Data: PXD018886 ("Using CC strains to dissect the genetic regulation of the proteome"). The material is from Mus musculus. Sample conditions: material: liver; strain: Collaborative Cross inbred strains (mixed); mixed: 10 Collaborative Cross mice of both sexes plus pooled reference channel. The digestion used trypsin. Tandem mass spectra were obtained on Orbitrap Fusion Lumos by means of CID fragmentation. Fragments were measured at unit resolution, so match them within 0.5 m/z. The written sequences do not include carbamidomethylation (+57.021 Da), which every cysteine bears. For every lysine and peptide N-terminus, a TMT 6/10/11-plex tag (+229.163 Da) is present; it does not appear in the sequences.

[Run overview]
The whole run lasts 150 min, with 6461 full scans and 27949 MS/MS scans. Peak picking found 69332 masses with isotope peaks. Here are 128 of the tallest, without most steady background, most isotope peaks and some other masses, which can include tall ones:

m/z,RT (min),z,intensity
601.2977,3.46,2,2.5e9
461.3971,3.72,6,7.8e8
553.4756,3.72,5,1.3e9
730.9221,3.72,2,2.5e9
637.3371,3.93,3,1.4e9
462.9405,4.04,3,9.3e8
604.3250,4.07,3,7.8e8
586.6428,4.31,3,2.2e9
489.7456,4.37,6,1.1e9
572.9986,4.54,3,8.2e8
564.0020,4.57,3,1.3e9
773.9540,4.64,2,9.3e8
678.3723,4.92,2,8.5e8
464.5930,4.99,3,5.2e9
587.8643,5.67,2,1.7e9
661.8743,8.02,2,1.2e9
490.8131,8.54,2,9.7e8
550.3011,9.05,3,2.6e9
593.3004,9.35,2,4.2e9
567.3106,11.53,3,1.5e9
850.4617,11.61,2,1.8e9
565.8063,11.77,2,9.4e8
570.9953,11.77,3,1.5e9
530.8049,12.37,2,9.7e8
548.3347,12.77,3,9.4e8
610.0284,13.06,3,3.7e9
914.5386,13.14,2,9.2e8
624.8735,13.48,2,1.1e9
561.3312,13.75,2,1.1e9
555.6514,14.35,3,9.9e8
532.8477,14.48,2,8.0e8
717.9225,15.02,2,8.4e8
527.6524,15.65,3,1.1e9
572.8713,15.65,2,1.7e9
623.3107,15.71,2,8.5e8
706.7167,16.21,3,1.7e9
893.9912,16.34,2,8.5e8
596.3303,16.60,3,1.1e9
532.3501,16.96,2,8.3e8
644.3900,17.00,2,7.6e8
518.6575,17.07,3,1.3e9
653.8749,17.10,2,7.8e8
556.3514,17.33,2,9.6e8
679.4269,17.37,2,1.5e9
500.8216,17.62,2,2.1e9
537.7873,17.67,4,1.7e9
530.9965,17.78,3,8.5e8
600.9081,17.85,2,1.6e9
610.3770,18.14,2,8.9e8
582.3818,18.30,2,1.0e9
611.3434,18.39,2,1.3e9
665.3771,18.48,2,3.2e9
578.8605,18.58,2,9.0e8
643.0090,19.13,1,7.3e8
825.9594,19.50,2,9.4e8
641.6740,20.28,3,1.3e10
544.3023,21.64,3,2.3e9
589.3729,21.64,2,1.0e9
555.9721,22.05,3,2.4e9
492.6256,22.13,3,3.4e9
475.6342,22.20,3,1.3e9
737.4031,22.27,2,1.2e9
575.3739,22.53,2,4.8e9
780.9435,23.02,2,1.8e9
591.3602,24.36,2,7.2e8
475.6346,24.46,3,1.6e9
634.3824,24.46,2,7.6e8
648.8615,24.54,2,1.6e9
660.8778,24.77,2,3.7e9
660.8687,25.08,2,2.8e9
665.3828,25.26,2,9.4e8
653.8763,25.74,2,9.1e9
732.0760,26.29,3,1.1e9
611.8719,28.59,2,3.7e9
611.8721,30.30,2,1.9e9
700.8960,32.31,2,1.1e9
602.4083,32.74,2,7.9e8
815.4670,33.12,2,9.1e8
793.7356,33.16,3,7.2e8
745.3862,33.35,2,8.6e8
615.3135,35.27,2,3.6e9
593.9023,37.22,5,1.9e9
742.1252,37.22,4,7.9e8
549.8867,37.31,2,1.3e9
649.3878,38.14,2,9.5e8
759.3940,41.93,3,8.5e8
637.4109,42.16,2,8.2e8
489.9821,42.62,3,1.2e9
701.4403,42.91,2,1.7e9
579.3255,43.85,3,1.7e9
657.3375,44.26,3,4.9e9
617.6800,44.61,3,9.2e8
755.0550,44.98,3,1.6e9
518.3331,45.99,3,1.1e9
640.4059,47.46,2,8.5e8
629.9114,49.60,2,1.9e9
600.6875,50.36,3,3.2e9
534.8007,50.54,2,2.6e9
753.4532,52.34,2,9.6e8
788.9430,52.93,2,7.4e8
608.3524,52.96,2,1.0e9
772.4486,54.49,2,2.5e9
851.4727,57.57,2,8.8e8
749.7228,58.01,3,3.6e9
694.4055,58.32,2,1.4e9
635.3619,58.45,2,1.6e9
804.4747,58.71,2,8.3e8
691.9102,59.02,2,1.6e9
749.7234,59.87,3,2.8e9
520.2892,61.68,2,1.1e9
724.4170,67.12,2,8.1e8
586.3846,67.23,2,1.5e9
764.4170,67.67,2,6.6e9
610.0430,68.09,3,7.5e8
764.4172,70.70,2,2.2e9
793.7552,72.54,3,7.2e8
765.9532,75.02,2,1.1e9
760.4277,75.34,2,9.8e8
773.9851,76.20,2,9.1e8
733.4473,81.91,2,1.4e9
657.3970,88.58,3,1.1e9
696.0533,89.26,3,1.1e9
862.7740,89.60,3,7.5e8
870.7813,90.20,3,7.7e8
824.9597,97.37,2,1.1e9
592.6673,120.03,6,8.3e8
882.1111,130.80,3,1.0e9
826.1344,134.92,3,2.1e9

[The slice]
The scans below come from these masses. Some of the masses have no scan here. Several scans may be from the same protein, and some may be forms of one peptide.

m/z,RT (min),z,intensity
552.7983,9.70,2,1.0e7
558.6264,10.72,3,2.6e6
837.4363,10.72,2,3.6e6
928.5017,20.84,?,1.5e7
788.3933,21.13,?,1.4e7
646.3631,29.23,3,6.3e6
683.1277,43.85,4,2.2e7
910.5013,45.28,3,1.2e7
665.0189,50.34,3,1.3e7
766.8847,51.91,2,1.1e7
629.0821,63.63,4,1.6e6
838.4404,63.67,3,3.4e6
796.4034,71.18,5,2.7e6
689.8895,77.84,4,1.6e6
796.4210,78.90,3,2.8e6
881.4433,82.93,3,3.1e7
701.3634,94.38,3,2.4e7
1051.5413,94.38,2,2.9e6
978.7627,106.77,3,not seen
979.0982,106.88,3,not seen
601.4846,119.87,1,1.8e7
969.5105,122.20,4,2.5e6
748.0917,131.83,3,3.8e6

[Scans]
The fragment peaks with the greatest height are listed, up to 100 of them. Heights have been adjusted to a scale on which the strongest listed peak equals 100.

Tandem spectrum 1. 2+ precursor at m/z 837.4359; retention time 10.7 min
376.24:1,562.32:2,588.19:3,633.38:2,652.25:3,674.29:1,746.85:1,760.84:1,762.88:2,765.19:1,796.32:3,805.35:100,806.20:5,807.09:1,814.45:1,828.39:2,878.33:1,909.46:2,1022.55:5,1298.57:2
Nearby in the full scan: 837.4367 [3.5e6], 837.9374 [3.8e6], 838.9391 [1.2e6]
Top hit: M[Oxidation]CDIIYAGEK [highly likely]
From: Enoyl-CoA hydratase, mitochondrial (Echs1, Q8BH95)
Explained peaks:
ion	m/z
y1	376.24
y3	562.32
y4	633.38
b3	652.25
y5	796.32
precursor-H2O++	828.39
y7	1022.55
b9	1298.57

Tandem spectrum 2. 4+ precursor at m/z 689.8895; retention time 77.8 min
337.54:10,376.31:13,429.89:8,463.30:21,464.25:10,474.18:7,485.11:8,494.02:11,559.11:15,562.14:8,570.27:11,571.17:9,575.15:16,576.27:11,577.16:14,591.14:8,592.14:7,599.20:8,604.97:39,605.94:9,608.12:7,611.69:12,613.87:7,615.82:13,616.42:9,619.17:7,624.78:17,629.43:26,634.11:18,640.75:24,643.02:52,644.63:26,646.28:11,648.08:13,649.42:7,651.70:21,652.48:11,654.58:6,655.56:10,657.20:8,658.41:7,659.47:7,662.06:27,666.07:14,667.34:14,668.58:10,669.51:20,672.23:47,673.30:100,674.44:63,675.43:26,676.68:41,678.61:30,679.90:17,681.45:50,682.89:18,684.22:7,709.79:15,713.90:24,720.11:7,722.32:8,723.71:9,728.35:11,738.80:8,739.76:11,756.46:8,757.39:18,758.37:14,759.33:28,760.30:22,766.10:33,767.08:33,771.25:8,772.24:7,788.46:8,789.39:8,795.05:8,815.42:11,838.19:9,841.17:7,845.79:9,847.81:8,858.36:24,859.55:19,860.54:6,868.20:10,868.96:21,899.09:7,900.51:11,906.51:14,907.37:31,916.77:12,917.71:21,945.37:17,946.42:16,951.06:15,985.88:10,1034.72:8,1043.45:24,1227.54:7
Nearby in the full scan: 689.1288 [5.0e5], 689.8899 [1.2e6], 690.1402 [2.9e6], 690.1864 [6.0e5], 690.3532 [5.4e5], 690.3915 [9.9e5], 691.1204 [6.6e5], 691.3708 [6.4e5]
Top hit: ESLAEVSPALHLLQNHDPISK [almost certain]
From: Crystallin beta-gamma domain containing 1 (Crybg1, A0A0G2JG52)
Explained peaks:
ion	m/z
y1	376.31
y2	463.30
b3	559.11
b10-H2O++ or y14+++	604.97
b10++	613.87
y4	673.30
b12++	738.80
b5	759.33
y11++	766.10
y5	788.46
b6	858.36
y14++	906.51
b15-H2O++ or y6-H2O	907.37
b15++	916.77
b7	945.37

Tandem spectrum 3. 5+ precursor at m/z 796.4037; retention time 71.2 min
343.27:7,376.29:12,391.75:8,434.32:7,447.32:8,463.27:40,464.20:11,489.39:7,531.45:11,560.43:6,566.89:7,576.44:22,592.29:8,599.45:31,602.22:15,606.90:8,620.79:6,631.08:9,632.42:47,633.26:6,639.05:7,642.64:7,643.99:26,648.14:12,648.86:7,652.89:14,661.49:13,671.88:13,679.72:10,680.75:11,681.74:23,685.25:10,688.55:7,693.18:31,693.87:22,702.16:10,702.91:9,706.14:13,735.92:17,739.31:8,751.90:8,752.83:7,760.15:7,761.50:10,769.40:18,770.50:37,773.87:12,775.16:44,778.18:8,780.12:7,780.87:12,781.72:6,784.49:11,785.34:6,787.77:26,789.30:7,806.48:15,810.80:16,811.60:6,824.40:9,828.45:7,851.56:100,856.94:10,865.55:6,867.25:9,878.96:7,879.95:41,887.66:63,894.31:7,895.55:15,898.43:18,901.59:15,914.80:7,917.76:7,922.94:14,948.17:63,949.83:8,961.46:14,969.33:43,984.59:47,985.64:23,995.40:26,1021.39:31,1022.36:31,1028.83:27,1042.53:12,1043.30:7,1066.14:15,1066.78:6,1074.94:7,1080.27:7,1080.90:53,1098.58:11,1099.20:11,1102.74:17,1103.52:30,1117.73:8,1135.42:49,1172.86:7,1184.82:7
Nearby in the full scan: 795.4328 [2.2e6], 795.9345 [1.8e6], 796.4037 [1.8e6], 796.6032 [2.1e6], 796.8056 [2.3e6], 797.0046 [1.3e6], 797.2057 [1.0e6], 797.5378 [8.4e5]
Top hit: HNFGPITTDIREGQVFYYAEDYHQQYLSK [almost certain]
From: Mitochondrial peptide methionine sulfoxide reductase (Msra, Q9D6Y7)
Explained peaks:
ion	m/z
b4++	343.27
y1	376.29
b5++	391.75
y5++	434.32
y2	463.27
y2 isotope	464.20
y7++	566.89
y3	576.44
b14+++	599.45
b9++	606.90
b15+++	632.42
b4	685.25
b17+++	735.92
y4	739.31
y10++	770.50
b20+++	856.94
y12++	887.66
b6	895.55
b14++	898.43
y20+++	922.94
b15++	948.17
y21+++	961.46
y6 or b23+++	995.40
b16++	1021.39
y14++	1042.53
b25+++	1080.90
b17++	1103.52

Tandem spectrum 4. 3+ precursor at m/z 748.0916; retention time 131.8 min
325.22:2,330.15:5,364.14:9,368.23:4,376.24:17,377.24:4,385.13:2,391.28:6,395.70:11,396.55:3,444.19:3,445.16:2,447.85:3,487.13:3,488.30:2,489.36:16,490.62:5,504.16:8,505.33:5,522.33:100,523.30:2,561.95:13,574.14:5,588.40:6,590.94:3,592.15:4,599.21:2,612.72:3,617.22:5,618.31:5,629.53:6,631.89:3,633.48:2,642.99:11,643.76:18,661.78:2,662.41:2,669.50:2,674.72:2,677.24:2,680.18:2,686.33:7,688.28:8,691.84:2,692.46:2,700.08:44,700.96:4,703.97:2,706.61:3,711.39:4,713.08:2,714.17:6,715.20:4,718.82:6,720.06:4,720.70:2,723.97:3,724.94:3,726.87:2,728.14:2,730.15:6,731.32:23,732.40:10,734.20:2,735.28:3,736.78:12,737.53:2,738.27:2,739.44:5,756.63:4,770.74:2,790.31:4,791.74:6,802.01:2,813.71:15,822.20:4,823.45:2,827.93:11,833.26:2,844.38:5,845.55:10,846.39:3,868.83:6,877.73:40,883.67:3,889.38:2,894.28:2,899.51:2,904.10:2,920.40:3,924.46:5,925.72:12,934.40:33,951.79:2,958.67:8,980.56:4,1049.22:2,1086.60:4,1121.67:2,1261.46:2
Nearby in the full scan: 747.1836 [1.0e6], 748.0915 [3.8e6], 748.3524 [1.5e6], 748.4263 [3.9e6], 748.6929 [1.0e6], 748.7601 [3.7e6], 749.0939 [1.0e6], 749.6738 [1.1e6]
Top hit: ANHGGDIIDYLLNQLK [almost certain]
From: 26S proteasome non-ATPase regulatory subunit 1 (Psmd1, Q3TXS7)
Explained peaks:
ion	m/z
y1	376.24
y1 isotope	377.24
y2	489.36
b8++	504.16
b9++	561.95
b10++	643.76
b11++	700.08
y4 or y10++	731.32
b13++	813.71
b14++	877.73
b15++	934.40

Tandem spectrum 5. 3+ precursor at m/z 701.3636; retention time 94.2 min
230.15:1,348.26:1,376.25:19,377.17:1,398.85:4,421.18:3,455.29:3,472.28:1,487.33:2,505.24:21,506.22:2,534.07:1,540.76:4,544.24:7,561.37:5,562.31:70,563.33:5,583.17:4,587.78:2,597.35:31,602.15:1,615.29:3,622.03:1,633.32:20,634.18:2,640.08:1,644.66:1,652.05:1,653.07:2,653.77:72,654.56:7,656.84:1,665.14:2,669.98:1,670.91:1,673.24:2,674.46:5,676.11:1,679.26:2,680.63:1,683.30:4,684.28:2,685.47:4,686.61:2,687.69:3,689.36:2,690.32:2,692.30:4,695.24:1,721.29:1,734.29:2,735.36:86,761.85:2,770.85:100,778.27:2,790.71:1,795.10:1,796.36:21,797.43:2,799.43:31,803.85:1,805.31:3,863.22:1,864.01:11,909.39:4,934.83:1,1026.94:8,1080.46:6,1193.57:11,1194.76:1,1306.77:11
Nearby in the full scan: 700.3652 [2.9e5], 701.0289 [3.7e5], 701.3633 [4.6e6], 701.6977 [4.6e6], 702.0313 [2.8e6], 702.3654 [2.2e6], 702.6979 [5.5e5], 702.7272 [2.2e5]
Compared with scan 1, the neutral mass is about 428.21 Da heavier. The peaks in common include that scan's y1, y3, y4 and y5. Shifted by that mass: scan 1's b3 to 1080.46 (b7 here).
Top hit: ELAMMCDIIYAGEK [almost certain]
From: Enoyl-CoA hydratase, mitochondrial (Echs1, Q8BH95)
Explained peaks:
ion	m/z
y1	376.25
y1 isotope	377.17
y5++	398.85
y2	505.24
y2 isotope	506.22
b7++	540.76
y3-H2O	544.24
y3	562.31
y3 isotope	563.33
b8++	597.35
y4-H2O	615.29
y4	633.32
y4 isotope	634.18
b9++	653.77
b4	674.46
b10++	735.36
b11++	770.85
y5	796.36
y5 isotope	797.43
b12++	799.43
b5	805.31
b13++	864.01
y6	909.39
b7	1080.46
b8	1193.57
b8 isotope	1194.76
b9	1306.77

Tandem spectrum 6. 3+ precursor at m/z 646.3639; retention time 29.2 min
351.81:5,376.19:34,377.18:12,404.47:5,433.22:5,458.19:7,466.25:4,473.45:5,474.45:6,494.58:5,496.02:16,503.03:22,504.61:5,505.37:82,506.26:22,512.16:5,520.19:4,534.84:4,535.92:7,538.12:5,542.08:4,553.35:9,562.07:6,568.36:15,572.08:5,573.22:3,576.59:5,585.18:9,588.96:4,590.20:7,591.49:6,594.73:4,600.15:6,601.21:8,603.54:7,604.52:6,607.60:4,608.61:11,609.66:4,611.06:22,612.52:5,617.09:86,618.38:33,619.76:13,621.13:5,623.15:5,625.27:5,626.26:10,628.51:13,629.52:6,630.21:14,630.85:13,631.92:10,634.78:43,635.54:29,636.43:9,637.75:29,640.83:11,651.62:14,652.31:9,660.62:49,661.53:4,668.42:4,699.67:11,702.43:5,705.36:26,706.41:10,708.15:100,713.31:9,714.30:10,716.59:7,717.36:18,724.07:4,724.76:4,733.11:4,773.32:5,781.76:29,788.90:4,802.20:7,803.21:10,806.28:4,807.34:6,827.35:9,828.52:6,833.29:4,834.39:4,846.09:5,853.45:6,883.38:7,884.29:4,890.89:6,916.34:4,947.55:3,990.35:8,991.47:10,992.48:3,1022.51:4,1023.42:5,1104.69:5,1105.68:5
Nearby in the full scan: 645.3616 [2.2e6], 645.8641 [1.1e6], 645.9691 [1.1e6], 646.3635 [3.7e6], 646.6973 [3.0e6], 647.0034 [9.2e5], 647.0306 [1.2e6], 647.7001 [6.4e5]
Top hit: EILQNYNQSLEK [almost certain]
From: Superkiller complex protein 3 (Skic3, F8VPK0)
Explained peaks:
ion	m/z
y1	376.19
y1 isotope	377.18
b6++	496.02
y2	505.37
y2 isotope	506.26
b3	585.18
b8++	617.09
y3	618.38
b9++	660.62
y4	705.36
y4 isotope	706.41
b10-H2O++	708.15
b4	713.31
b10++	717.36
b5	827.35
y6	947.55
b7	1104.69

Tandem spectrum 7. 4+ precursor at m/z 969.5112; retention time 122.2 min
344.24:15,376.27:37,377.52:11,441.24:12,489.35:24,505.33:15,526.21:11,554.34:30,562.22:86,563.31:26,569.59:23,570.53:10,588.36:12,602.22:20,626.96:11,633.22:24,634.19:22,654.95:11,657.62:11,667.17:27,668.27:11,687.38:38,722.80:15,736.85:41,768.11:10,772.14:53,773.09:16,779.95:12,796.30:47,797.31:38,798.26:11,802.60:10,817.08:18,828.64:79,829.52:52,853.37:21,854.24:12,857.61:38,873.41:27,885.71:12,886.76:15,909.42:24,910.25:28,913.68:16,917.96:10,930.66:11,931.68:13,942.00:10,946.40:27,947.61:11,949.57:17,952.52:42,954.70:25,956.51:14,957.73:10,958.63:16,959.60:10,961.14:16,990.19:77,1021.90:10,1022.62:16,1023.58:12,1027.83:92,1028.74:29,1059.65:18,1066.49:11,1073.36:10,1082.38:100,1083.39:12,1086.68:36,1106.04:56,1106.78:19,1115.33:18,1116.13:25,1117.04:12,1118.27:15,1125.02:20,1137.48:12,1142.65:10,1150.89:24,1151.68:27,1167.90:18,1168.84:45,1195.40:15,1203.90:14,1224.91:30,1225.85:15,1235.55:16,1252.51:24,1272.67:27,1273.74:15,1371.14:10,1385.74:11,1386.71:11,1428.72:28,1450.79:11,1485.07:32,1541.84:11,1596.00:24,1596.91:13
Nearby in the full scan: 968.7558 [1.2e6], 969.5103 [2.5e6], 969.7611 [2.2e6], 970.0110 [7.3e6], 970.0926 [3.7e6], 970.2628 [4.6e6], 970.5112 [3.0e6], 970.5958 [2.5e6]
Compared with scan 1, this peptide measures about 2201.16 Da heavier. Recurring here: scan 1's y1, y3, y4, y5 and y7.
Top hit: KPVIAAVNGYALGGGCELAMM[Oxidation]CDIIYAGEK [about even]; or KPVIAAVNGYALGGGCELAM[Oxidation]MCDIIYAGEK [about even]
The peaks do not settle the modification site.
From: Enoyl-CoA hydratase, mitochondrial (Echs1, Q8BH95)
Explained peaks for the first candidate:
ion	m/z
y1	376.27
y2	505.33
y3	562.22
y3 isotope	563.31
b7++ or y8++	569.59
y4	633.22
b9++	654.95
b10++	736.85
b11++	772.14
y5	796.30
b12++	828.64
b14++	885.71
y6	909.42
b5-H2O	949.57
y7	1022.62
y7 isotope	1023.58
y17++	1082.38
b18-H2O++	1106.04
b18++	1115.33
y8	1137.48
b19++	1150.89

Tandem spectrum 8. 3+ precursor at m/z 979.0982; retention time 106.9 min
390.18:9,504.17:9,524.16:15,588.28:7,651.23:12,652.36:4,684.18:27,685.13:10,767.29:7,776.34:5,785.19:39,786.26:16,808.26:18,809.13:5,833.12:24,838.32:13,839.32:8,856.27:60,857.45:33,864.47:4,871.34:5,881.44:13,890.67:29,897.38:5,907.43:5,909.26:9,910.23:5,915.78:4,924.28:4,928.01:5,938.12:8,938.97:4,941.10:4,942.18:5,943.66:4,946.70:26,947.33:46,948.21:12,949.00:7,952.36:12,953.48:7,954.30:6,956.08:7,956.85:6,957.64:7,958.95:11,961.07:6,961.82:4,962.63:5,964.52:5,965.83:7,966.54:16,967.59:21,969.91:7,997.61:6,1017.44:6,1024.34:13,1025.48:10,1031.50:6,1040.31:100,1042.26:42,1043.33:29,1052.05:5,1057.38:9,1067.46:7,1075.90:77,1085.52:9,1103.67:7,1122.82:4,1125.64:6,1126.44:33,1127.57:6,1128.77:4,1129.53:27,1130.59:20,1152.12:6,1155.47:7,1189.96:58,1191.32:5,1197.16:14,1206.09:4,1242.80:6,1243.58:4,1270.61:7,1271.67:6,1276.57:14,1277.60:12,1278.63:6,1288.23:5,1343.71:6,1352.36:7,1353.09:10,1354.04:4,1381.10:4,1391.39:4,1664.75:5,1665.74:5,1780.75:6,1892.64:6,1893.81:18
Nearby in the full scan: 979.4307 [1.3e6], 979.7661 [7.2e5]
Top hit: CPTGYTGYFCDLDLWATCYEGR with an M+1 precursor [almost certain]
From: Coagulation factor XII (F12, Q80YC5)
Explained peaks:
ion	m/z
b1	390.18
y4	524.16
b3	588.28
y5	684.18
y5 isotope	685.13
b11++	776.34
y6	785.19
y6 isotope	786.26
b5	808.26
b5 isotope	809.13
b12++	833.12
y7-H2O	838.32
y7-H2O isotope	839.32
y7	856.27
y7 isotope	857.45
b13-H2O++ or a6	881.44
b13++	890.67
b6	909.26
b6 isotope	910.23
b14++	947.33
b7	966.54
y8-H2O	1024.34
y8-H2O isotope	1025.48
b15++	1040.31
y8	1042.26
y8 isotope	1043.33
b16++	1075.90
b17++	1126.44
b8	1129.53
b8 isotope	1130.59
y9	1155.47
b18-H2O++	1197.16
b18++	1206.09
y10	1270.61
y10 isotope	1271.67
b9	1276.57
b9 isotope	1277.60
b12	1664.75
b12 isotope	1665.74
b14	1892.64

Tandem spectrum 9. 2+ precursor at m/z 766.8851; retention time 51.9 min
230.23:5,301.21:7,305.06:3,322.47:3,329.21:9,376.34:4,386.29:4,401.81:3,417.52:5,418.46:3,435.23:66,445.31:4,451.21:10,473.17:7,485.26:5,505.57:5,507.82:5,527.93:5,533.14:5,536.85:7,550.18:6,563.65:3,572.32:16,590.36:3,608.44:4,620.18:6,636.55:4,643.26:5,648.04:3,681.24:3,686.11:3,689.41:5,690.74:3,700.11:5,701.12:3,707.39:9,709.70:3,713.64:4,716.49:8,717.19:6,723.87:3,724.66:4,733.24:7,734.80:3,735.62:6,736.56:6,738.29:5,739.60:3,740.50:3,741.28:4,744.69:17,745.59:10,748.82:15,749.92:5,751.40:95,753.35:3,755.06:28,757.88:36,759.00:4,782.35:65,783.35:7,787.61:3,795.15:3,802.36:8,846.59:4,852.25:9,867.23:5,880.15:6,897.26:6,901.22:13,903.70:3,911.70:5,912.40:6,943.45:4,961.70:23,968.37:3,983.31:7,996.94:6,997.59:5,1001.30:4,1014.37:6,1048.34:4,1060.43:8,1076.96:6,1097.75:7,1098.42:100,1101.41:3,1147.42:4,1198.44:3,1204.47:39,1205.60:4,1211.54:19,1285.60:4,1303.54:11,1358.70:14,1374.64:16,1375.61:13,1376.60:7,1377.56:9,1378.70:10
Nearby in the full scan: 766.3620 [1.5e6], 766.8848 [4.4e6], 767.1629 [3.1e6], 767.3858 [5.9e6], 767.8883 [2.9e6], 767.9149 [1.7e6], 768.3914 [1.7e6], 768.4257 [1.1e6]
Top hit: VGSYDTMDLFR [almost certain]
From: Superkiller complex protein 3 (Skic3, F8VPK0)
Explained peaks:
ion	m/z
a1	301.21
b1	329.21
b2	386.29
y3	435.23
a3	445.31
b3	473.17
y4	550.18
y5	681.24
b5-H2O	733.24
b5	751.40
precursor-H2O++	757.88
y6	782.35
y6 isotope	783.35
b6	852.25
y8	1060.43
b8	1098.42
y9	1147.42
y10	1204.47
y10 isotope	1205.60
b9	1211.54
b10	1358.70

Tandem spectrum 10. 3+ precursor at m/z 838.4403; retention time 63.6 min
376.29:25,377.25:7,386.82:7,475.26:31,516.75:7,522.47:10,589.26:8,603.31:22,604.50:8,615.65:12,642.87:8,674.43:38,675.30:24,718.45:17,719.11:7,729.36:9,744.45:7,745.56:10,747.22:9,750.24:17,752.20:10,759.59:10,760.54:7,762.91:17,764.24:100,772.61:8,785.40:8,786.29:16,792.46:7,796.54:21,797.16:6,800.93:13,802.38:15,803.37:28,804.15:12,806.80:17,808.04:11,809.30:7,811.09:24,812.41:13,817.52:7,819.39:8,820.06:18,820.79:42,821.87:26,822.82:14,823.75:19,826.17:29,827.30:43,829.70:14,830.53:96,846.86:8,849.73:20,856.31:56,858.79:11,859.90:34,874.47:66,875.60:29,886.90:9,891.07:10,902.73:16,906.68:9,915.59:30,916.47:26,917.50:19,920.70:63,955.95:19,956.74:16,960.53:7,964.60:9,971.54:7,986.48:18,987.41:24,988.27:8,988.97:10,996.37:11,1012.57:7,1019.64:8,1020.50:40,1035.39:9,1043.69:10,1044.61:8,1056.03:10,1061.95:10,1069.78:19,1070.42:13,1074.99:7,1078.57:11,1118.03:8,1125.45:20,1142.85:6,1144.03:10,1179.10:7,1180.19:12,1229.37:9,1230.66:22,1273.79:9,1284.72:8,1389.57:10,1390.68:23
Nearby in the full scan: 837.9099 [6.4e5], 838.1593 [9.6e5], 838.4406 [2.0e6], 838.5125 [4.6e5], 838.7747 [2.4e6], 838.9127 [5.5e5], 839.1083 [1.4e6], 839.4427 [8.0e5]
Top hit: ESPVCIAGWCHLAEAQVK [almost certain]
From: Superkiller complex protein 3 (Skic3, F8VPK0)
Explained peaks:
ion	m/z
y1	376.29
y1 isotope	377.25
y2	475.26
y3	603.31
y3 isotope	604.50
y9++	642.87
y4	674.43
y17+++	719.11
y11++ or b11++	764.24
b5	802.38
y5	803.37
b12++	820.79
y13++ or b13++	856.31
y6	874.47
y6 isotope	875.60
b6	915.59
b14++	920.70
b15++	955.95
b7	986.48
y7	987.41
y7 isotope	988.27
b9	1229.37
y9	1284.72
b10	1389.57

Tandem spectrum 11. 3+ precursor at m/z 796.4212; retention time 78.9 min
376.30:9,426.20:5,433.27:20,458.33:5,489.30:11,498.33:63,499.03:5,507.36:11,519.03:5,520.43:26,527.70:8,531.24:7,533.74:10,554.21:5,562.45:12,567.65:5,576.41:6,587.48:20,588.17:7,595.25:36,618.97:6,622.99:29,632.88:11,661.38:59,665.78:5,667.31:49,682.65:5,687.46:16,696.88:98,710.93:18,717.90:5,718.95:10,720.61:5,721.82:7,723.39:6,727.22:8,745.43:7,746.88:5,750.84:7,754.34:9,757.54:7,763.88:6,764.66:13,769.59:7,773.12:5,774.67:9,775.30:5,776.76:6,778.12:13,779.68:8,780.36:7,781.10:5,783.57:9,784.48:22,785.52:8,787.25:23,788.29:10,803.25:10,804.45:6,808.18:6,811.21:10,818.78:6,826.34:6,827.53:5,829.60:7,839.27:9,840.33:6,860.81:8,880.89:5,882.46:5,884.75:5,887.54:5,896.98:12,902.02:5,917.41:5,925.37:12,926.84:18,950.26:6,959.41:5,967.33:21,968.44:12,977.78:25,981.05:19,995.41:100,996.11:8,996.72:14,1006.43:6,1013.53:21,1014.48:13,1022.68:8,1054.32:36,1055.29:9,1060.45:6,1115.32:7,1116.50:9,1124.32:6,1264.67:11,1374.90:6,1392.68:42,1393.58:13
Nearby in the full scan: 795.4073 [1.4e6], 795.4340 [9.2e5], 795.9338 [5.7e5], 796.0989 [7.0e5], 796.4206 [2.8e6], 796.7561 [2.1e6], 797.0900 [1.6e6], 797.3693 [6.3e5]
Top hit: MAYPFQSPLGAPSGSFSGK [almost certain]
From: Prospero homeobox protein 1 (Prox1, P48437)
Explained peaks:
ion	m/z
y1	376.30
y2	433.27
y8++	498.33
y9++	533.74
y10++	562.45
b3	595.25
y11++	618.97
b9++	632.88
b10++	661.38
y4	667.31
b11++	696.88
y13++	710.93
b12++	745.43
y5	754.34
b5	839.27
b5 isotope	840.33
b15++	860.81
y16++	896.98
b16-H2O++	925.37
b6	967.33
b6 isotope	968.44
y8	995.41
b18++	1006.43
b7	1054.32
b7 isotope	1055.29
b9	1264.67
b11	1392.68
b11 isotope	1393.58

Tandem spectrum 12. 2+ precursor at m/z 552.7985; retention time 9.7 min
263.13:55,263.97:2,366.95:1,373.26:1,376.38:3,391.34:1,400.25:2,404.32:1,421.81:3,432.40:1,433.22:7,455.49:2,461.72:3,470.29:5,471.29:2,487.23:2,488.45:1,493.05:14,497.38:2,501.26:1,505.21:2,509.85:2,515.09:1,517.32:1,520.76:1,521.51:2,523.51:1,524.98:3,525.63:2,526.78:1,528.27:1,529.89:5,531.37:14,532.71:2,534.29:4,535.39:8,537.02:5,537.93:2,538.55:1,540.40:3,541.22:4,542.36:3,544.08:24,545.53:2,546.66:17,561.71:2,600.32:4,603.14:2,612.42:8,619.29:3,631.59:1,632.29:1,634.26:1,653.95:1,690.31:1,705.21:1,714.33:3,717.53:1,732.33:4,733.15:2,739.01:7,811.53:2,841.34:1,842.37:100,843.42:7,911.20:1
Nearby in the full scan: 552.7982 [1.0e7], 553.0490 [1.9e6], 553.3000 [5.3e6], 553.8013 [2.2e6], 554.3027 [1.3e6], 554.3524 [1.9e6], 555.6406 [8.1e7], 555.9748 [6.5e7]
Top hit: AVAENQPF [almost certain]
From: 2-oxoisovalerate dehydrogenase subunit alpha, mitochondrial (Bckdha, P50136)
Explained peaks:
ion	m/z
y2	263.13
precursor-H2O++	544.08
b4	600.32
b5	714.33
b6	842.37
b6 isotope	843.42

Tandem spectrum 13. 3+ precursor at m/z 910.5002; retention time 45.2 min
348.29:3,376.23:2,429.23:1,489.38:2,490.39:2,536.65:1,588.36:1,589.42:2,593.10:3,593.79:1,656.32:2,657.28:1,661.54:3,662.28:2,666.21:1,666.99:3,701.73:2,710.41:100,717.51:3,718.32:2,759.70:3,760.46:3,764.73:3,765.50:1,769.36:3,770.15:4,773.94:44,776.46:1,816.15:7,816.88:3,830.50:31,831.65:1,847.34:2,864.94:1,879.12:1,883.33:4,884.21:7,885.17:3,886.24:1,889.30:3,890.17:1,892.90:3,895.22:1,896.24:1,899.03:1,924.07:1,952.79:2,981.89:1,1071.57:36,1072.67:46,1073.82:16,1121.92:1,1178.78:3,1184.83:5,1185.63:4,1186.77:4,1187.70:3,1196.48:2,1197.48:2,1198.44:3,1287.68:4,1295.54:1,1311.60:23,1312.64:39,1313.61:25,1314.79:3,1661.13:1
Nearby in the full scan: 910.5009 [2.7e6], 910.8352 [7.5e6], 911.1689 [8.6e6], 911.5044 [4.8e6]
Top hit: QGQIINPSEDPHLPQEEVLK [almost certain]
From: 2-oxoisovalerate dehydrogenase subunit alpha, mitochondrial (Bckdha, P50136)
Explained peaks:
ion	m/z
y1	376.23
y2	489.38
y8++	593.10
y9++	661.54
y10++	710.41
y4	717.51
b5	769.36
b6	883.33
y7	1071.57
y8	1184.83
y8 isotope	1185.63
y19++	1186.77
b10	1311.60

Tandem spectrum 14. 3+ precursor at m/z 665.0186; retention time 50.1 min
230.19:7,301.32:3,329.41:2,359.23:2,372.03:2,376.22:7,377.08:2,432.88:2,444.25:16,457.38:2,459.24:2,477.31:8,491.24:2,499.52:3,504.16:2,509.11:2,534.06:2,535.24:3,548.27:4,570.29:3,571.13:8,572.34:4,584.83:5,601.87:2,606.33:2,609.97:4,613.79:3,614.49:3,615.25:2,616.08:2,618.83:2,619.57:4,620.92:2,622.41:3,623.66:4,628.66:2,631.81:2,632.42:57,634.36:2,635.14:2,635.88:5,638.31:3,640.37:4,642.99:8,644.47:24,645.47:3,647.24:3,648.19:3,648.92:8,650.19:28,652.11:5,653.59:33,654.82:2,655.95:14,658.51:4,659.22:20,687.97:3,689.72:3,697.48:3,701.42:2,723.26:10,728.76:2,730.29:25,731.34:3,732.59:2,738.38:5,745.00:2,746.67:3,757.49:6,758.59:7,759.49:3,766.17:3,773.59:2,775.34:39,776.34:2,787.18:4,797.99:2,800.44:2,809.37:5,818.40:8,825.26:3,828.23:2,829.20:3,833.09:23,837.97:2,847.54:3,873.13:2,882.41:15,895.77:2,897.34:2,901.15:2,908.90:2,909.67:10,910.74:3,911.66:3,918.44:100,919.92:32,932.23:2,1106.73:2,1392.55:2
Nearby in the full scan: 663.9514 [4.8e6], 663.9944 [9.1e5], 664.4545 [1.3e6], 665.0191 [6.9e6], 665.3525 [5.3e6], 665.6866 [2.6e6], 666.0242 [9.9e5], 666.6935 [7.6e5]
Top hit: none found

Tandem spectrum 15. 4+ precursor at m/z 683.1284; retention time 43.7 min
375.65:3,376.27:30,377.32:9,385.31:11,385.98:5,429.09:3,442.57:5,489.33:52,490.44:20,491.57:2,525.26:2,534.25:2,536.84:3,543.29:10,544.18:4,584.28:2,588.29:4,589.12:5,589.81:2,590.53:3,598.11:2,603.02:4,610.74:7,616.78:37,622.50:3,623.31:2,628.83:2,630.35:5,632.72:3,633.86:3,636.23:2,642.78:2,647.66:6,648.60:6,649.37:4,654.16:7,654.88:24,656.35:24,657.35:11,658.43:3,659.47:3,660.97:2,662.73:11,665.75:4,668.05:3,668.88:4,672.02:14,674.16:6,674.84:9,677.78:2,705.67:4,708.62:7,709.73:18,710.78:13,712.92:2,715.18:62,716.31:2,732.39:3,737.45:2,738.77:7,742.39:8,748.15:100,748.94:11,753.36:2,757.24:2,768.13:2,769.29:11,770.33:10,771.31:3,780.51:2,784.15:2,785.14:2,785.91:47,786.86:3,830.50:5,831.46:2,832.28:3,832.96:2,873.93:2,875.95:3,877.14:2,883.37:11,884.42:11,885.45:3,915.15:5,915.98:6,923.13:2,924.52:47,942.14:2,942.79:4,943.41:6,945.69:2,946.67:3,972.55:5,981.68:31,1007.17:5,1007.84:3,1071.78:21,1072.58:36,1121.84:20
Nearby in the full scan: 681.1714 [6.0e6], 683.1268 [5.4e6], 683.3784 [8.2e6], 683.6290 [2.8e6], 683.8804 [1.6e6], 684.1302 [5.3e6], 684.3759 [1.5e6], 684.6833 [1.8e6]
The same neutral mass as scan 13, at another charge, but 2 min earlier. Shared peaks include scan 13's b5, b6, y1 and y2.
Top hit: QGQIINPSEDPHLPQEEVLK [almost certain]
From: 2-oxoisovalerate dehydrogenase subunit alpha, mitochondrial (Bckdha, P50136)
Explained peaks:
ion	m/z
y1	376.27
y1 isotope	377.32
b5++	385.31
y2	489.33
y2 isotope	490.44
b3	543.29
b3 isotope	544.18
y14+++	616.78
b4 or b10++	656.35
y10++	709.73
b5	769.29
b6	883.37
b17++ or y7	1071.78

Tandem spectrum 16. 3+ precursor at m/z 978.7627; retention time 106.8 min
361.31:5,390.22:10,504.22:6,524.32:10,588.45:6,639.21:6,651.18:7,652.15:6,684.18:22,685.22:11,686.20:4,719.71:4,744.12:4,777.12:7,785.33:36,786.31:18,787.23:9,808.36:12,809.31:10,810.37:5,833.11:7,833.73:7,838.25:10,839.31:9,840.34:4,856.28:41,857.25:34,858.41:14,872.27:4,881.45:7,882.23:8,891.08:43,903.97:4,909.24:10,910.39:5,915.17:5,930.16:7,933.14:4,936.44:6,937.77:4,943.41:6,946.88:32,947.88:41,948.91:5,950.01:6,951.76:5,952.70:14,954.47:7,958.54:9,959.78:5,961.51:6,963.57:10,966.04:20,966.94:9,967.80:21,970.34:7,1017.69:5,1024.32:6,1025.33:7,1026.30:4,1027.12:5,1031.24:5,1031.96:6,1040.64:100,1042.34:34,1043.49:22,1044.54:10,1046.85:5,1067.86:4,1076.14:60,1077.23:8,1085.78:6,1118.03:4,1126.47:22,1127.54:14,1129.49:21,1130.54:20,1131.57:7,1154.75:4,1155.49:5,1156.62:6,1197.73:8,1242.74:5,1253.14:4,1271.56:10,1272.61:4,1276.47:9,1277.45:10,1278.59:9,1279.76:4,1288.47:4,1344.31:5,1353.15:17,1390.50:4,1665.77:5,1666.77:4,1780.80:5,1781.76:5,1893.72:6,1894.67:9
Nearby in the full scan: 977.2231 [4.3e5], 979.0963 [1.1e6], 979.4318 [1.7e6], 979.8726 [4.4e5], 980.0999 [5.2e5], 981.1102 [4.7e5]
Top hit: CPTGYTGYFCDLDLWATCYEGR [almost certain]
From: Coagulation factor XII (F12, Q80YC5)
Explained peaks:
ion	m/z
b1	390.22
y4	524.32
y5	684.18
y5 isotope	685.22
y6	785.33
y6 isotope	786.31
b5	808.36
y7-H2O	838.25
y7	856.28
b6	909.24
b6 isotope	910.39
b14++	946.88
y8-H2O	1024.32
y8-NH3	1025.33
y8-NH3 isotope	1026.30
y8	1042.34
y8 isotope	1043.49
b17++	1126.47
b8	1129.49
y9	1155.49
b9	1276.47

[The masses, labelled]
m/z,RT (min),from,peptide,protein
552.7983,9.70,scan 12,AVAENQPF,Bckdha
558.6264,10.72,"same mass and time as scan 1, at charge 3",M[Oxidation]CDIIYAGEK,Echs1
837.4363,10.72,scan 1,M[Oxidation]CDIIYAGEK,Echs1
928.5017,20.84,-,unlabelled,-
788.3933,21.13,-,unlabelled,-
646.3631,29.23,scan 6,EILQNYNQSLEK,Skic3
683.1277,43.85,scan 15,QGQIINPSEDPHLPQEEVLK,Bckdha
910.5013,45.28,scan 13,QGQIINPSEDPHLPQEEVLK,Bckdha
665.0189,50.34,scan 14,unlabelled,-
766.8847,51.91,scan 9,VGSYDTMDLFR,Skic3
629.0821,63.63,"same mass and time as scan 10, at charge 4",ESPVCIAGWCHLAEAQVK,Skic3
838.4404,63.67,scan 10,ESPVCIAGWCHLAEAQVK,Skic3
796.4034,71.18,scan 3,HNFGPITTDIREGQVFYYAEDYHQQYLSK,Msra
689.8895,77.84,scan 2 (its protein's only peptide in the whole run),ESLAEVSPALHLLQNHDPISK,Crybg1 (rests on one peptide)
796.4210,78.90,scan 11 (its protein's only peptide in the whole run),MAYPFQSPLGAPSGSFSGK,Prox1 (rests on one peptide)
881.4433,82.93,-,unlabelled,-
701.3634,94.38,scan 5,ELAMMCDIIYAGEK,Echs1
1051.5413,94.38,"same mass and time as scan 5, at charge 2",ELAMMCDIIYAGEK,Echs1
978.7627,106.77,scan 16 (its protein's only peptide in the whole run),CPTGYTGYFCDLDLWATCYEGR,F12 (rests on one peptide)
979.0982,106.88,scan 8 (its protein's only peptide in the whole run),CPTGYTGYFCDLDLWATCYEGR with an M+1 precursor,F12 (rests on one peptide)
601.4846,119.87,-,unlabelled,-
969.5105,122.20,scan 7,KPVIAAVNGYALGGGCELAMM[Oxidation]CDIIYAGEK (site uncertain),Echs1
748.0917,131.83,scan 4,ANHGGDIIDYLLNQLK,Psmd1

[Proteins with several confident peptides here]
- Scans 1, 5 and 7: 3 peptides of Enoyl-CoA hydratase, mitochondrial (Echs1, Q8BH95). These scans cover residues 128-157 of its 290 residues.
- Scans 6, 9 and 10: 3 peptides of Superkiller complex protein 3 (Skic3, F8VPK0). These scans cover residues 301-318, 908-918 and 1314-1325 of its 1563 residues.
- Scans 12, 13 and 15: 2 peptides of 2-oxoisovalerate dehydrogenase subunit alpha, mitochondrial (Bckdha, P50136). These scans cover residues 82-101 and 314-321 of its 442 residues.